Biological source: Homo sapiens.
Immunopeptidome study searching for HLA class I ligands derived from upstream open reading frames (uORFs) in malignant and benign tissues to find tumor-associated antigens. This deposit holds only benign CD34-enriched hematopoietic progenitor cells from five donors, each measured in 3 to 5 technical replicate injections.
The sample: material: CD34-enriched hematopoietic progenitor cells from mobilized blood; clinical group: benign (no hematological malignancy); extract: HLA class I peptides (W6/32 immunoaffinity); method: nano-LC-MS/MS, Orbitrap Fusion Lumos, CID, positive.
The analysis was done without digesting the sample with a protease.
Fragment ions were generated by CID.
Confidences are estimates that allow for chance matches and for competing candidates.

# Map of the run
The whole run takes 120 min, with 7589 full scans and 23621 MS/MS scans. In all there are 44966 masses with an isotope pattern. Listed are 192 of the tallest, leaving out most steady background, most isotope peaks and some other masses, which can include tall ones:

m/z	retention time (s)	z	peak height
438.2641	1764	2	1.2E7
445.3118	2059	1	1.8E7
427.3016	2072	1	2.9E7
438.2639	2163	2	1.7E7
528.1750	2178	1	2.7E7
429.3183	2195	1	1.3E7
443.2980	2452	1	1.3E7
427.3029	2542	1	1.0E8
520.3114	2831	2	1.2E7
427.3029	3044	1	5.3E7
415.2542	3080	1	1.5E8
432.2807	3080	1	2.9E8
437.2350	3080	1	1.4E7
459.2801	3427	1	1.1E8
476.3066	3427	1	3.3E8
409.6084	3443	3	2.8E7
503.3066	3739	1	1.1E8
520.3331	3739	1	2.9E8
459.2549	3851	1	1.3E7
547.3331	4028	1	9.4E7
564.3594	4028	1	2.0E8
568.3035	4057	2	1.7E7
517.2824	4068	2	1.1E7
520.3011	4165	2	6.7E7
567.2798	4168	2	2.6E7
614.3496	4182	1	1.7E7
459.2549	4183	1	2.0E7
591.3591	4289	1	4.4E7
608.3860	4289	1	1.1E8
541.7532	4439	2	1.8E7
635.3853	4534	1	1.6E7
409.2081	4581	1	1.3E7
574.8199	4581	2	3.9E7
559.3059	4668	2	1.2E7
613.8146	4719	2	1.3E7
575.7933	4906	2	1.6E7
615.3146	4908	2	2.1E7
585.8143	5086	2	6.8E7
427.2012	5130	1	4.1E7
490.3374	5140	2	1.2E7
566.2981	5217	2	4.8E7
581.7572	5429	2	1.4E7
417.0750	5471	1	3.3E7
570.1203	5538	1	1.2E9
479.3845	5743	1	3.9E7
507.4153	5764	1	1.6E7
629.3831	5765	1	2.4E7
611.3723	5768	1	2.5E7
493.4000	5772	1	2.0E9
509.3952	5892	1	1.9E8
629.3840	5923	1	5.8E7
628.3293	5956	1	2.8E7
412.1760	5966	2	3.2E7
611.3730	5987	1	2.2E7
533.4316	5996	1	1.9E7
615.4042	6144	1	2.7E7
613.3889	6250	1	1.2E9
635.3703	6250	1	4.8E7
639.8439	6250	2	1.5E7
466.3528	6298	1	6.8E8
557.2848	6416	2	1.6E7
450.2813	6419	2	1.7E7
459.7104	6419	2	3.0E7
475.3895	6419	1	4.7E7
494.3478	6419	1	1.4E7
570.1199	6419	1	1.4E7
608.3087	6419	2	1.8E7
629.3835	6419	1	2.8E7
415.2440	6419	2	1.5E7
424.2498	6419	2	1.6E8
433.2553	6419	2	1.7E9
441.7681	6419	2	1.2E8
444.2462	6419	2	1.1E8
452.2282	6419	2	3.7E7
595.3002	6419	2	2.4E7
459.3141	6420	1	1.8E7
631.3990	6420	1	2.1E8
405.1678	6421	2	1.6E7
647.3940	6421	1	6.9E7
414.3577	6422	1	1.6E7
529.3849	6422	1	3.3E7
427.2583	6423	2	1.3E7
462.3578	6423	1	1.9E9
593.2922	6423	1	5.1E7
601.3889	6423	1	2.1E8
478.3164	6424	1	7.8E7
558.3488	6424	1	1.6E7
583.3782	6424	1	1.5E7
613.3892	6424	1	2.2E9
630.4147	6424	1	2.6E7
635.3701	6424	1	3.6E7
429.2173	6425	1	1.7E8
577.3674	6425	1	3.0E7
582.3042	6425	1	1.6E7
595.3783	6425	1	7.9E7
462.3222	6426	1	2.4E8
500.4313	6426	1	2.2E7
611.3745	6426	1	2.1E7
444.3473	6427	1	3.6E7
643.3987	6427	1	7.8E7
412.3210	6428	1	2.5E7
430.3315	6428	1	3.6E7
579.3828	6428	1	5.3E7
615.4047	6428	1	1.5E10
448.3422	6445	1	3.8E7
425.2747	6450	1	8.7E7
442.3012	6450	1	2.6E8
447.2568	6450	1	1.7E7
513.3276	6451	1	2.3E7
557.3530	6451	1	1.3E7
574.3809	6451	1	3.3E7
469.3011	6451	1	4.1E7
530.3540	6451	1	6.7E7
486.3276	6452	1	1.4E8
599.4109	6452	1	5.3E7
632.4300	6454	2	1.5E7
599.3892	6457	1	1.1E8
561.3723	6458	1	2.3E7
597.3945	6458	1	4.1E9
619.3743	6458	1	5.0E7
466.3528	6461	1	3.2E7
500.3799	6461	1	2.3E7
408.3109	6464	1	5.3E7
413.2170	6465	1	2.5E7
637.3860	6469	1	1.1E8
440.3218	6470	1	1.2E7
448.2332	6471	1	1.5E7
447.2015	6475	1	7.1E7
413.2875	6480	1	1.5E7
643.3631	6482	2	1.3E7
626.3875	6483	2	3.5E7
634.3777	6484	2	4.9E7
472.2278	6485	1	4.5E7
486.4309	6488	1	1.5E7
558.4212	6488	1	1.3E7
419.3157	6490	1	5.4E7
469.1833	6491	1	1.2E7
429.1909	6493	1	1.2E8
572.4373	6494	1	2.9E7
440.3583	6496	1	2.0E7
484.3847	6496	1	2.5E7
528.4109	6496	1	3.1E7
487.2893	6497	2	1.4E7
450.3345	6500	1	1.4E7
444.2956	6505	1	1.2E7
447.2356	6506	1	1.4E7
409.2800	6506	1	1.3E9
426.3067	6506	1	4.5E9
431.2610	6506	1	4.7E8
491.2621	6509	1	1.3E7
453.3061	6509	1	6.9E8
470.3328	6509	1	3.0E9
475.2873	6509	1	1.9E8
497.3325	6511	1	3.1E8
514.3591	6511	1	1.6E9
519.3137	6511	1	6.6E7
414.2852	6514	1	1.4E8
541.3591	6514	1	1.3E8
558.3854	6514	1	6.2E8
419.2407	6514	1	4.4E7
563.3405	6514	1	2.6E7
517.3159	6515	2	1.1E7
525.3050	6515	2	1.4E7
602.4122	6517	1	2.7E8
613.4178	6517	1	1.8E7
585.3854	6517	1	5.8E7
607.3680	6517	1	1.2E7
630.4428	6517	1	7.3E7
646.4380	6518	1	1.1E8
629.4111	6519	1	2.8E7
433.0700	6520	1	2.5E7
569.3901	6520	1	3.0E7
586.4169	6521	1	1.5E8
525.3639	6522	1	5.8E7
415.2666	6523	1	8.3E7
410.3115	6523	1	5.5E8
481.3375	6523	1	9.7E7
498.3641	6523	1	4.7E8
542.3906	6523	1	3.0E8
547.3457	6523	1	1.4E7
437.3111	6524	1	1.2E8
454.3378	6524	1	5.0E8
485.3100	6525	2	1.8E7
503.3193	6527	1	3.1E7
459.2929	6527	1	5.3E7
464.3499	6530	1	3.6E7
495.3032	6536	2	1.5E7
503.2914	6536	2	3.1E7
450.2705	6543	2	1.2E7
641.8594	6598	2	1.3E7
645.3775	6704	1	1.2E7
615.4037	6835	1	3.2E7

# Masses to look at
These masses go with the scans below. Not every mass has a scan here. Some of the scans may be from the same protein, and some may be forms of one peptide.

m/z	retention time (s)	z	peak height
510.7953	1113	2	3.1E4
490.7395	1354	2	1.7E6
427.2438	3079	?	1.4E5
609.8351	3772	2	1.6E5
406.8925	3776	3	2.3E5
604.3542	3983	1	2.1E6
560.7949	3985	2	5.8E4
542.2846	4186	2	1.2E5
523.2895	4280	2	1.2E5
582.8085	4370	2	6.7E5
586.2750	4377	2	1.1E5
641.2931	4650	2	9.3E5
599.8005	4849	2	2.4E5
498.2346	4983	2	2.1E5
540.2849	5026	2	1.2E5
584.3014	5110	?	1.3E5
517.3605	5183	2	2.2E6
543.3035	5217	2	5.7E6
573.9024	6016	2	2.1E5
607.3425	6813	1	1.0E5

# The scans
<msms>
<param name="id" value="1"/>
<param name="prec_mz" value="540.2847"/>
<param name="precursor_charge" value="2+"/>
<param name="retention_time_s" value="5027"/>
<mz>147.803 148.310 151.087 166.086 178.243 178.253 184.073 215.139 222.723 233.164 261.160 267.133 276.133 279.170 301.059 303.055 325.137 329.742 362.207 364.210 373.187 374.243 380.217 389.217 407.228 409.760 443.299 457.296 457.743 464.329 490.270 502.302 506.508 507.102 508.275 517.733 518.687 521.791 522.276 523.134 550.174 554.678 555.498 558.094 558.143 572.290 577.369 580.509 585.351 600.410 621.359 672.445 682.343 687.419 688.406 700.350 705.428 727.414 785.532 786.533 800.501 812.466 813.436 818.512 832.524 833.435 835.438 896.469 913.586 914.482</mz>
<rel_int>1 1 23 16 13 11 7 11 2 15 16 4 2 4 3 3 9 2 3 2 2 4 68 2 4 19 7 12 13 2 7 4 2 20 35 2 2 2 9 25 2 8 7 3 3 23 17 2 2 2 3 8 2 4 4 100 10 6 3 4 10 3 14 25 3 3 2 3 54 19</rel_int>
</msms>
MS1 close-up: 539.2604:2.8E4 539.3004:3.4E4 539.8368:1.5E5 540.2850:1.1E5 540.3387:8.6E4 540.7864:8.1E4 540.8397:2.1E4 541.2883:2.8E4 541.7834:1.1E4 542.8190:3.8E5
Suggested sequence: VETELQLTF
Assignment confidence: 99%
Source protein: Phosphofurin acidic cluster sorting protein 1 (PACS1, Q6VY07)
Matched peaks: y(1) (166.086) | int. LT (215.139) | y(2) (267.133) | y(3)-H2O (362.207) | y(3) (380.217) | y(4)-H2O (490.270) | y(4) (508.275) | b(5) (572.290) | y(5) (621.359) | b(6)-H2O (682.343) | b(6) (700.350) | b(7) (813.436) | y(7)-H2O (833.435) | b(8)-H2O (896.469) | b(8) (914.482)
Probably co-isolated: LFIQGKLLF, charge 2, m/z 539.84; its peaks: b(2) (261.160) | y(2) (279.170) | b(3) (374.243) | b(4) (502.302) | y(5) (577.369) | b(6) (687.419) | y(6) (705.428) | b(7) (800.501) | y(7) (818.512) | b(8) (913.586)

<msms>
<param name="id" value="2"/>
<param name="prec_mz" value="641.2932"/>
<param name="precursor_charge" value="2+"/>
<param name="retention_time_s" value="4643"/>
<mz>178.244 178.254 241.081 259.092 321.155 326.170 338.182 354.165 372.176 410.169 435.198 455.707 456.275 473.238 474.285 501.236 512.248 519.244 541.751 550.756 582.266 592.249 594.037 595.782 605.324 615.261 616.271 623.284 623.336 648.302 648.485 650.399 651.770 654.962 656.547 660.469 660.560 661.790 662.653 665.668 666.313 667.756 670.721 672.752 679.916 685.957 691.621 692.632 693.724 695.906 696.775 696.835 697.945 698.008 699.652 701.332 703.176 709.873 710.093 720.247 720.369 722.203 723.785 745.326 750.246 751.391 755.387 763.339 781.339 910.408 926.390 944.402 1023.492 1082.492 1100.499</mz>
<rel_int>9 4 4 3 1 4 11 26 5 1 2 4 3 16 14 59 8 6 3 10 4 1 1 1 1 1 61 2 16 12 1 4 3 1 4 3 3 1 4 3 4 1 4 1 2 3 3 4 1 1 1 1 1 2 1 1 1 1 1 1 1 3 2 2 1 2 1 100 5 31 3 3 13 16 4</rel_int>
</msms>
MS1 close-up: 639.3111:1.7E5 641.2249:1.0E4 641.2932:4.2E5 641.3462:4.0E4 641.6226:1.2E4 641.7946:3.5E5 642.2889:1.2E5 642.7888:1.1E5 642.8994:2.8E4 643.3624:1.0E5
Suggested sequence: EELFFDYRY
Assignment confidence: 99%
Source protein: Histone-lysine N-methyltransferase EZH1 (EZH1, Q92800) (or a close relative)
Matched peaks: b(2)-H2O (241.081) | b(2) (259.092) | y(2)-NH3 (321.155) | y(2) (338.182) | b(3)-H2O (354.165) | b(3) (372.176) | int. FFD (410.169) | int. DYR (435.198) | y(6)²⁺ (455.707) | y(7)²⁺ (512.248) | b(4) (519.244) | b(8)-H2O²⁺ (541.751) | b(8)²⁺ (550.756) | int. FDYR (582.266) | y(4) (616.271) | b(5)-H2O (648.302) | b(5) (666.313) | y(5)-H2O (745.326) | y(5) (763.339) | b(6) (781.339) | y(6) (910.408) | b(7)-H2O (926.390) | b(7) (944.402) | y(7) (1023.492) | b(8)-H2O (1082.492) | b(8) (1100.499)

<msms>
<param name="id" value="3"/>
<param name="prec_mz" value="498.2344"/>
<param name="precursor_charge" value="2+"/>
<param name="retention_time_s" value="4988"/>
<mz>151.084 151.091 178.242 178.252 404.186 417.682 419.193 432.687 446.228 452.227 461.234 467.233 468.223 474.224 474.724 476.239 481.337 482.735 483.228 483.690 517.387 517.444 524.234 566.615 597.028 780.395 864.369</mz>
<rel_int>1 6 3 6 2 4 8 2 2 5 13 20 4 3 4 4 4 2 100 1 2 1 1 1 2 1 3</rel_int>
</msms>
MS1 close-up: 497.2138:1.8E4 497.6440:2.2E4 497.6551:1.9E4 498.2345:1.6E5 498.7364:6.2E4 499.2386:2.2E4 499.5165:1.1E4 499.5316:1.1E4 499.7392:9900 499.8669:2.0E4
Suggested sequence: unassigned

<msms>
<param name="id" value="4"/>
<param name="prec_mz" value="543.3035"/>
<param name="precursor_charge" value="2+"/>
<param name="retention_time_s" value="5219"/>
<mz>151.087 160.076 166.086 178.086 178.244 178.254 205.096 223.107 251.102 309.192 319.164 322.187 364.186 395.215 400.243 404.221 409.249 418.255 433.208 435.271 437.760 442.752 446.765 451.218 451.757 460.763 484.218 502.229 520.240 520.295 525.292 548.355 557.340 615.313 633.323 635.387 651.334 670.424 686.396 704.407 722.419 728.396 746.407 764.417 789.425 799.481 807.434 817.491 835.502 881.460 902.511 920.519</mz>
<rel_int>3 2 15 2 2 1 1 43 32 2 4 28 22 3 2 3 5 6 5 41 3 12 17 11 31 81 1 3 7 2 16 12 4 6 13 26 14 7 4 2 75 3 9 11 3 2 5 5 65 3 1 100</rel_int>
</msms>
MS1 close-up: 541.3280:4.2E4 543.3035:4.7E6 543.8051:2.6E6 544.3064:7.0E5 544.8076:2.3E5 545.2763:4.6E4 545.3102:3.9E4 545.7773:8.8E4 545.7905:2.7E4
Suggested sequence: SYLSSILRF
Assignment confidence: 99%
Source protein: Phosphofurin acidic cluster sorting protein 1 (PACS1, Q6VY07)
Matched peaks: y(1) (166.086) | a(2) (223.107) | b(2) (251.102) | y(5)-H2O²⁺ (309.192) | y(2) (322.187) | b(3) (364.186) | y(7)-H2O²⁺ (409.249) | y(7)²⁺ (418.255) | b(4)-H2O (433.208) | y(3) (435.271) | b(4) (451.218) | b(8)-H2O²⁺ (451.757) | b(8)²⁺ (460.763) | b(5)-H2O (520.240) | y(4) (548.355) | b(6)-H2O (633.323) | y(5) (635.387) | b(6) (651.334) | y(6)-H2O (704.407) | y(6) (722.419) | b(7)-H2O (746.407) | b(7) (764.417) | y(7)-H2O (817.491) | y(7) (835.502) | b(8)-H2O (902.511) | b(8) (920.519)

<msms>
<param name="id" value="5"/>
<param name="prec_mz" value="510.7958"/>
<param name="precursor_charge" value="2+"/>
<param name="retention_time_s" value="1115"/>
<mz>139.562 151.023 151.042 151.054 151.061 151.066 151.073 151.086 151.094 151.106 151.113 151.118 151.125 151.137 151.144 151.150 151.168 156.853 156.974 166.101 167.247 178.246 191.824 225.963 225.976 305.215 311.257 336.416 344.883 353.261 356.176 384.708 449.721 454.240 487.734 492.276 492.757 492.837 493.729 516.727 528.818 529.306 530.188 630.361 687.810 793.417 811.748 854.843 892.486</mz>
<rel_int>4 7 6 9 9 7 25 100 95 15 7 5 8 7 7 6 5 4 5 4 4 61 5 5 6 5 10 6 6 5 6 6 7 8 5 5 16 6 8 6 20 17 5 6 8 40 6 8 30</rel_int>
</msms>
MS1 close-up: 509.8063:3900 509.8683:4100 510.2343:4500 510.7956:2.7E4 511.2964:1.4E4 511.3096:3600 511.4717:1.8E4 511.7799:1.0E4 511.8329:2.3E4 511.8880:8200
Suggested sequence: KVYTPVASR
Assignment confidence: 90%
Source protein: E3 ubiquitin-protein ligase RAD18 (RAD18, Q9NS91)
Matched peaks: b(4) (492.276) | y(5) (529.306) | y(6) (630.361) | y(7) (793.417) | y(8) (892.486)

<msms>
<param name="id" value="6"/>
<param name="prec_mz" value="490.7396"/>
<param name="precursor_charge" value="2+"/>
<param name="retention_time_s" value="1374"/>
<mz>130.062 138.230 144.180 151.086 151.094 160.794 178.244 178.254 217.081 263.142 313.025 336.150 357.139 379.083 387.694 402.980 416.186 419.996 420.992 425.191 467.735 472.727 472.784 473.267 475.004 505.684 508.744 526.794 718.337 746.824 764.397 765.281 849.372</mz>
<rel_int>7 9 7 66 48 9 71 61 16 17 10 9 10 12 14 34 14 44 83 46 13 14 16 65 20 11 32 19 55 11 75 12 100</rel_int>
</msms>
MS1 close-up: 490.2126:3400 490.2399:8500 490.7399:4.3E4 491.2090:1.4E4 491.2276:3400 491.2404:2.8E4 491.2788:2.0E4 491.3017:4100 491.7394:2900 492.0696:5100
Suggested sequence: no peptide assigned

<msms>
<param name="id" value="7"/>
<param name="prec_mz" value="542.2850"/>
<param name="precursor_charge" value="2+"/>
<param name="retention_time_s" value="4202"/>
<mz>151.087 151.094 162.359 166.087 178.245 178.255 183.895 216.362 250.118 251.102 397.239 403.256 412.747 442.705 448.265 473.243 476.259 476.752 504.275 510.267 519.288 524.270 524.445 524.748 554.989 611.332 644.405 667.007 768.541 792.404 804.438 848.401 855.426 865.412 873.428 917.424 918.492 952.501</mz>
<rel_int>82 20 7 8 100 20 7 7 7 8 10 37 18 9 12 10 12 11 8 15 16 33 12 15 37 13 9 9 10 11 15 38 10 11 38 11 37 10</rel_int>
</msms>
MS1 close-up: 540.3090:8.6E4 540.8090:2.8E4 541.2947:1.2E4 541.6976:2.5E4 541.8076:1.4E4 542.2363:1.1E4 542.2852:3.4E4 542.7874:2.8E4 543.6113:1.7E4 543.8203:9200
Suggested sequence: unidentified

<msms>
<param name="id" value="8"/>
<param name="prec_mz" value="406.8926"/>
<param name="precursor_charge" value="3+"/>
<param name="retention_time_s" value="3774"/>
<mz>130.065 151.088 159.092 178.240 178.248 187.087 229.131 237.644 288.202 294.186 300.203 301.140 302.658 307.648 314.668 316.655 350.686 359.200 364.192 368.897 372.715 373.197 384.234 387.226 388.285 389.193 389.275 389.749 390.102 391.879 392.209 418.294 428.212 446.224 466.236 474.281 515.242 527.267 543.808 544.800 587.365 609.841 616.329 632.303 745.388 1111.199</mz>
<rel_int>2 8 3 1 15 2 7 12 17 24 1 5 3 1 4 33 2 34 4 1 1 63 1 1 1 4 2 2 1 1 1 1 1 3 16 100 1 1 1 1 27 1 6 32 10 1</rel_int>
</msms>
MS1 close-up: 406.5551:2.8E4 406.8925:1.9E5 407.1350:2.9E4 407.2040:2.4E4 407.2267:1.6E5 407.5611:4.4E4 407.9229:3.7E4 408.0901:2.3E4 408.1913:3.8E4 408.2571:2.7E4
Suggested sequence: KTDTWLWLR
Assignment confidence: 99%
Source protein: Integrator complex subunit 10 (INTS10, Q9NVR2)
Matched peaks: Imm-W (159.092) | y(3)-NH3²⁺ (229.131) | y(3)²⁺ (237.644) | y(2) (288.202) | y(4)²⁺ (294.186) | b(5)-H2O²⁺ (307.648) | b(5)²⁺ (316.655) | b(6)-H2O²⁺ (364.192) | b(6)²⁺ (373.197) | y(5)²⁺ (387.226) | b(4)-H2O (428.212) | b(4) (446.224) | b(7)²⁺ (466.236) | y(3) (474.281) | y(4) (587.365) | b(5) (632.303) | b(6) (745.388)

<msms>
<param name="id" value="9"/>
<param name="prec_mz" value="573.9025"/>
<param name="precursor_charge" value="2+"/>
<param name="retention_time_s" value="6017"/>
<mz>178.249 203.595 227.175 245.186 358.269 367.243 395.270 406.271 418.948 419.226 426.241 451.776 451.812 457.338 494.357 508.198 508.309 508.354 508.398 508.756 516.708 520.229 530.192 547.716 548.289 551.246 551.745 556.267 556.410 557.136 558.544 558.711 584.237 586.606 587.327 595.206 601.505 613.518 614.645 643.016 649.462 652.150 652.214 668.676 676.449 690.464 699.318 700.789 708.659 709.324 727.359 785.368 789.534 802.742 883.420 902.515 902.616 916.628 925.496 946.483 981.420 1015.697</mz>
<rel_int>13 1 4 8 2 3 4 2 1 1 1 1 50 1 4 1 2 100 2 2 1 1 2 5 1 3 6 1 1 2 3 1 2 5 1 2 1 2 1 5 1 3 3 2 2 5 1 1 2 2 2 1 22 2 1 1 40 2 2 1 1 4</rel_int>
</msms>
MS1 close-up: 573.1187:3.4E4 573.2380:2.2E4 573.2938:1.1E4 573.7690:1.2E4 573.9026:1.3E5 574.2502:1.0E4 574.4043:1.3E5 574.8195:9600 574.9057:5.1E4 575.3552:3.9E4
Suggested sequence: IPRPILVLLL
Assignment confidence: 99%
Source protein: Thromboxane-A synthase (TBXAS1, P24557)
Matched peaks: y(2)-H2O (227.175) | y(2) (245.186) | y(3) (358.269) | b(3) (367.243) | b(7)²⁺ (395.270) | b(8)²⁺ (451.812) | y(4) (457.338) | b(9)²⁺ (508.354) | int. PILVLL (649.462) | int. PRPILV (676.449) | b(6) (690.464) | b(7) (789.534) | b(8) (902.616) | b(9) (1015.697)

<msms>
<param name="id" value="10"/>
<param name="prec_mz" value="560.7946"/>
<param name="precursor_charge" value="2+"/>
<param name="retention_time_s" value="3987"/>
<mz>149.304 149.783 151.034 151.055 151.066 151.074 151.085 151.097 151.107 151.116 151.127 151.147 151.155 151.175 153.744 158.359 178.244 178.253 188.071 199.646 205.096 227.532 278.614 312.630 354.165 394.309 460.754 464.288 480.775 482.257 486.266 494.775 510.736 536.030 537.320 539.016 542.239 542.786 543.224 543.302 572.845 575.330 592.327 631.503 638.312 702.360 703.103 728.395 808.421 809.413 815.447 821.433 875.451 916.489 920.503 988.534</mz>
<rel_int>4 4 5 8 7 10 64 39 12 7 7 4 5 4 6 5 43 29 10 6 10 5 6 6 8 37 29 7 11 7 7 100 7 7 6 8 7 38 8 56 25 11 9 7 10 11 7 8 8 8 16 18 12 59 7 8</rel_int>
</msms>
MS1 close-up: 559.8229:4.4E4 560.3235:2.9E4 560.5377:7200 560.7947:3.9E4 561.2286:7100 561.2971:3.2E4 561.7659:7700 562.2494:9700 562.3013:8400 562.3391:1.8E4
Suggested sequence: AEVM[Oxidation]VRLTW
Assignment confidence: 99%
Source protein: Solute carrier family 41 member 3 (SLC41A3, Q96GZ6)
Matched peaks: y(1) (205.096) | y(7)²⁺ (460.754) | b(5)-CH4SO (482.257) | y(4) (575.330) | b(6) (702.360) | b(7) (815.447) | y(6) (821.433) | b(8) (916.489) | y(7) (920.503)

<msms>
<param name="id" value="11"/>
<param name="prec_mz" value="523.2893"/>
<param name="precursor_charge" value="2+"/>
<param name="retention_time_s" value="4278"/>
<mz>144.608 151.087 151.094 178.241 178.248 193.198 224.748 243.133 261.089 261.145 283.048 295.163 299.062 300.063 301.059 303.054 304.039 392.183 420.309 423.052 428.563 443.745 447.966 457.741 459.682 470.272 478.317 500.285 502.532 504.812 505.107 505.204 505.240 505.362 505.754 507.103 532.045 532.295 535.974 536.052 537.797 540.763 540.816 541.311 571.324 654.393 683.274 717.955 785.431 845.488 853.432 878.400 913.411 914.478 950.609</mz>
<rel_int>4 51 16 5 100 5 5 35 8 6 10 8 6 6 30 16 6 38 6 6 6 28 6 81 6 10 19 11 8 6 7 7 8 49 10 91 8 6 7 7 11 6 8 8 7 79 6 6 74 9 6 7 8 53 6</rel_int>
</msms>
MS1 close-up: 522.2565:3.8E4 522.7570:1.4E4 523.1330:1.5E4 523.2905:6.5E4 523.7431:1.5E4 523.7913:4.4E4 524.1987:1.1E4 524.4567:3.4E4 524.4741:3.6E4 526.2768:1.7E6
Suggested sequence: AELRALMEL
Assignment confidence: 99%
Source protein: Plasma membrane calcium-transporting ATPase 1 (ATP2B1, P20020)
Matched peaks: y(2)-H2O (243.133) | y(2) (261.145) | y(3) (392.183) | b(8)²⁺ (457.741) | b(4) (470.272) | b(5) (541.311) | b(6) (654.393) | b(7) (785.431) | y(7) (845.488) | b(8) (914.478)

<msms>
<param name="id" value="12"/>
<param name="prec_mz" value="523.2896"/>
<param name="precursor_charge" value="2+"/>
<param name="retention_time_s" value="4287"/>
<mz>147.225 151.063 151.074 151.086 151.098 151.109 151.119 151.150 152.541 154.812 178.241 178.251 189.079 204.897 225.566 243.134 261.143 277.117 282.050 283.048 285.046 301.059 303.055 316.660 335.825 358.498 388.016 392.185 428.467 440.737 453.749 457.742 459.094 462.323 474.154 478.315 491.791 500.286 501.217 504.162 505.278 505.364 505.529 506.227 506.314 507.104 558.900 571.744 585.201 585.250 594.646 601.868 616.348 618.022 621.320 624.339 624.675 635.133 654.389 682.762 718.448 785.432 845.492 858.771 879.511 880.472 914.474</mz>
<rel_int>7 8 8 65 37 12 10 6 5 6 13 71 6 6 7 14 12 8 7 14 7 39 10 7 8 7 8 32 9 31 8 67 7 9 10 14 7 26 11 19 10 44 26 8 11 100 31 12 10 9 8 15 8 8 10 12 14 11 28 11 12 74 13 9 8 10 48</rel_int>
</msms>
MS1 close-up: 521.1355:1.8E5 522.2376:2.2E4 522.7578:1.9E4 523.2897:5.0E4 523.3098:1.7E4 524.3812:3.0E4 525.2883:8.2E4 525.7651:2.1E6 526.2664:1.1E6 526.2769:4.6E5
The same precursor as scan 11 and at about the same time. The peaks in common include scan 11's b(6), b(7), b(8), b(8)²⁺, y(2), y(3) and y(7).
Suggested sequence: AELRALMEL
Assignment confidence: 99%
Source protein: Plasma membrane calcium-transporting ATPase 1 (ATP2B1, P20020)
Matched peaks: y(2)-H2O (243.134) | y(2) (261.143) | y(3) (392.185) | b(8)²⁺ (457.742) | b(6) (654.389) | b(7) (785.432) | y(7) (845.492) | b(8) (914.474)

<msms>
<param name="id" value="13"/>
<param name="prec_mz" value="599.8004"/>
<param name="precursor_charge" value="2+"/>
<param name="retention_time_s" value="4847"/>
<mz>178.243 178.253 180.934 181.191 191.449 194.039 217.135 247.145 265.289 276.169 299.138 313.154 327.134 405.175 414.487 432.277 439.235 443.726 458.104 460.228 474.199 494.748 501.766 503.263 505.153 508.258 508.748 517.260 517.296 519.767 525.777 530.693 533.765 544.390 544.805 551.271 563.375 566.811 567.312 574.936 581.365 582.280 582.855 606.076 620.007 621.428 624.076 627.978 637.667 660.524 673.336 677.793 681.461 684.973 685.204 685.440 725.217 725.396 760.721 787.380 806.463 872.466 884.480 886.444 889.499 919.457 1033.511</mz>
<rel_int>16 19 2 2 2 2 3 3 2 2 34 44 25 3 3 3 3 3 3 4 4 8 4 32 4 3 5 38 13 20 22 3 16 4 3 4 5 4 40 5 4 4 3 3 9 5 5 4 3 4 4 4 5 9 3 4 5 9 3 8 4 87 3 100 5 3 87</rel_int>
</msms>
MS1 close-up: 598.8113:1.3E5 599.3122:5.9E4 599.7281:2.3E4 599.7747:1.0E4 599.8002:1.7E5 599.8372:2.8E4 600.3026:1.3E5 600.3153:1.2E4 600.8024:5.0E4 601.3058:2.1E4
Suggested sequence: YYFKANVFF
Assignment confidence: 99%
Source protein: Actin-related protein 2/3 complex subunit 3 (ARPC3, O15145)
Matched peaks: int. VF (247.145) | int. FK (276.169) | a(2) (299.138) | y(2) (313.154) | b(2) (327.134) | int. YFK (439.235) | b(7)²⁺ (443.726) | b(3) (474.199) | b(8)-H2O²⁺ (508.258) | b(8)-NH3²⁺ (508.748) | b(8)²⁺ (517.260) | b(5) (673.336) | y(6) (725.396) | b(6) (787.380) | y(7) (872.466) | b(7) (886.444) | b(8) (1033.511)

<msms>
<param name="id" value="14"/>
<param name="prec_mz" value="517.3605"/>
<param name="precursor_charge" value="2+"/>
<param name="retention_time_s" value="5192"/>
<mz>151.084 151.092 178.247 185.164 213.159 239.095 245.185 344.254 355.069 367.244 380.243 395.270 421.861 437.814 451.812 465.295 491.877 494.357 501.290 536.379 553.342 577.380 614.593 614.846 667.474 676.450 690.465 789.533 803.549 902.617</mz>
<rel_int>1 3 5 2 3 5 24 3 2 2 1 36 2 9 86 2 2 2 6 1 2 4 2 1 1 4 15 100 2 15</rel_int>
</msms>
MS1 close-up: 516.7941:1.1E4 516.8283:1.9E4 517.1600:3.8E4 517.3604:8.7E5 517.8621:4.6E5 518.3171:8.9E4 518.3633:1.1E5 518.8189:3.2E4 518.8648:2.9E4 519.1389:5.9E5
Relative to scan 9, this peptide measures about 113.08 Da lighter. Shared peaks include scan 9's b(3), b(6), b(7), b(7)²⁺, b(8), b(8)²⁺ and y(2). Moved by the same mass: that scan's y(4) to 344.254 (y(3) here).
Suggested sequence: IPRPILVLL
Assignment confidence: 99%
Source protein: Thromboxane-A synthase (TBXAS1, P24557)
Matched peaks: int. LV-CO (185.164) | int. LV (213.159) | y(2) (245.185) | y(3) (344.254) | b(3) (367.244) | b(7)²⁺ (395.270) | b(8)²⁺ (451.812) | int. PILVL (536.379) | b(5) (577.380) | y(6) (667.474) | int. PRPILV (676.450) | b(6) (690.465) | b(7) (789.533) | b(8) (902.617)

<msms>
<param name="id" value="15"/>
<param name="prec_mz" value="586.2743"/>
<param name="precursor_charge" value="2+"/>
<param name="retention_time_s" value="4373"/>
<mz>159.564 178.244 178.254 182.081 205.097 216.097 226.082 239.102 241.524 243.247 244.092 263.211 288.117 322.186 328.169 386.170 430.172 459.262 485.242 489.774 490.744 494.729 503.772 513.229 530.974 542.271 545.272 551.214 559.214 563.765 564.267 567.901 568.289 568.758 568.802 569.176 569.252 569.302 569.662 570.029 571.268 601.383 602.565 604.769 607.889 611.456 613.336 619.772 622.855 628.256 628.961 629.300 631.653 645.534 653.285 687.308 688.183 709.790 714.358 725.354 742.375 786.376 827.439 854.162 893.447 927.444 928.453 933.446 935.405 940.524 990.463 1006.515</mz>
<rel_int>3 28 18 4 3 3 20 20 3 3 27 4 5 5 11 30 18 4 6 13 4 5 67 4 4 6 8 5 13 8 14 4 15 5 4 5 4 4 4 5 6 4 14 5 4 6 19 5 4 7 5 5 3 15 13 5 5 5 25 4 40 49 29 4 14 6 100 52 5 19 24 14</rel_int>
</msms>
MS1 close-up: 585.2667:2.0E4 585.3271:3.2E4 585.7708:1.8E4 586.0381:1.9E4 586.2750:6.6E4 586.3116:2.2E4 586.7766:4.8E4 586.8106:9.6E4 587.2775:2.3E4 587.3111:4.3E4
Suggested sequence: NEWEKVFGY
Assignment confidence: 99%
Source protein: Zinc finger protein 606 (ZNF606, Q8WXB4)
Matched peaks: y(1) (182.081) | int. FG (205.097) | a(2) (216.097) | b(2)-H2O (226.082) | y(2) (239.102) | b(2) (244.092) | y(3) (386.170) | b(3) (430.172) | y(4) (485.242) | b(4) (559.214) | y(5) (613.336) | b(5) (687.308) | y(6)-NH3 (725.354) | y(6) (742.375) | b(6) (786.376) | y(7) (928.453) | b(7) (933.446) | b(8) (990.463)
Probably co-isolated: MTILQTYFR, charge 2, m/z 586.81; its peaks: y(2) (322.186) | b(4) (459.262) | y(5) (714.358) | y(6) (827.439) | y(7) (940.524)

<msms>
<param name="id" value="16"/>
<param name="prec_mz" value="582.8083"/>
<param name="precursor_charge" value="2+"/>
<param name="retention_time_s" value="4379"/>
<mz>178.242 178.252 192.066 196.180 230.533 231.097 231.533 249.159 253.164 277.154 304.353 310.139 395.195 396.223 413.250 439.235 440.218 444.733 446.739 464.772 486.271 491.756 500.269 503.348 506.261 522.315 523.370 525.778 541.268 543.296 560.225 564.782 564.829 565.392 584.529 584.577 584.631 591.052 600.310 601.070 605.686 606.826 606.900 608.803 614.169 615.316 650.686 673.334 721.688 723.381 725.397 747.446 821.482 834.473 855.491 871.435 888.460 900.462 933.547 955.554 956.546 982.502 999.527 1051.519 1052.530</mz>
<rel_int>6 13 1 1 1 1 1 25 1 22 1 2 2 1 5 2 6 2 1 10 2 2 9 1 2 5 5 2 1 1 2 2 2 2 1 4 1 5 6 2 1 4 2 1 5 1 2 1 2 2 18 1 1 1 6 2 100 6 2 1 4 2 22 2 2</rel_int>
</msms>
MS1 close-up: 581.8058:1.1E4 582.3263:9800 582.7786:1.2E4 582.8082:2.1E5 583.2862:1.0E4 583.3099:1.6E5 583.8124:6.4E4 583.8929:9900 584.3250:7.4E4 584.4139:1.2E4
Suggested sequence: IYYFKANVF
Assignment confidence: 99%
Source protein: Actin-related protein 2/3 complex subunit 3 (ARPC3, O15145)
Matched peaks: a(2) (249.159) | b(2) (277.154) | int. KANV (413.250) | int. YFK (439.235) | b(3) (440.218) | y(7)²⁺ (444.733) | b(8)-NH3²⁺ (491.756) | b(8)²⁺ (500.269) | y(6) (725.397) | y(7)-NH3 (871.435) | y(7) (888.460) | b(7) (900.462) | b(8)-NH3 (982.502) | b(8) (999.527) | y(8) (1051.519) | y(8) M+1 (1052.530)

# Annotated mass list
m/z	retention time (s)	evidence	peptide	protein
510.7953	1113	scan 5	KVYTPVASR	RAD18
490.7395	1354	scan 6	not assigned	-
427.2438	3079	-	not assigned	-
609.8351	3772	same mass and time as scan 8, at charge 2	KTDTWLWLR	INTS10
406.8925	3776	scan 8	KTDTWLWLR	INTS10
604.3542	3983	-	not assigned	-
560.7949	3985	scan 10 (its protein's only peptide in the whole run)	AEVM[Oxidation]VRLTW	SLC41A3 (rests on one peptide)
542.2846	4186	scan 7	not assigned	-
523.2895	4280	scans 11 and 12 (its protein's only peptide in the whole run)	AELRALMEL	ATP2B1 (rests on one peptide)
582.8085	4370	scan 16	IYYFKANVF	ARPC3
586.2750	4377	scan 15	NEWEKVFGY	ZNF606
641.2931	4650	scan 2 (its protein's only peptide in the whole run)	EELFFDYRY	EZH1 (or a close relative) (rests on one peptide)
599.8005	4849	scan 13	YYFKANVFF	ARPC3
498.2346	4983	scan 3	not assigned	-
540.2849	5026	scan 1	VETELQLTF	PACS1
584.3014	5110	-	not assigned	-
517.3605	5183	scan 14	IPRPILVLL	TBXAS1
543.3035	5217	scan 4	SYLSSILRF	PACS1
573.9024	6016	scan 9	IPRPILVLLL	TBXAS1
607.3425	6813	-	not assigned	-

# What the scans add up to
- Scans 1 and 4: 2 peptides of Phosphofurin acidic cluster sorting protein 1 (PACS1, Q6VY07). These scans cover residues 167-175 and 633-641 of its 963 residues.
- Scans 9 and 14: 2 peptides of Thromboxane-A synthase (TBXAS1, P24557). These scans cover residues 221-230 of its 533 residues.
- Scans 13 and 16: 2 peptides of Actin-related protein 2/3 complex subunit 3 (ARPC3, O15145). These scans cover residues 46-55 of its 178 residues.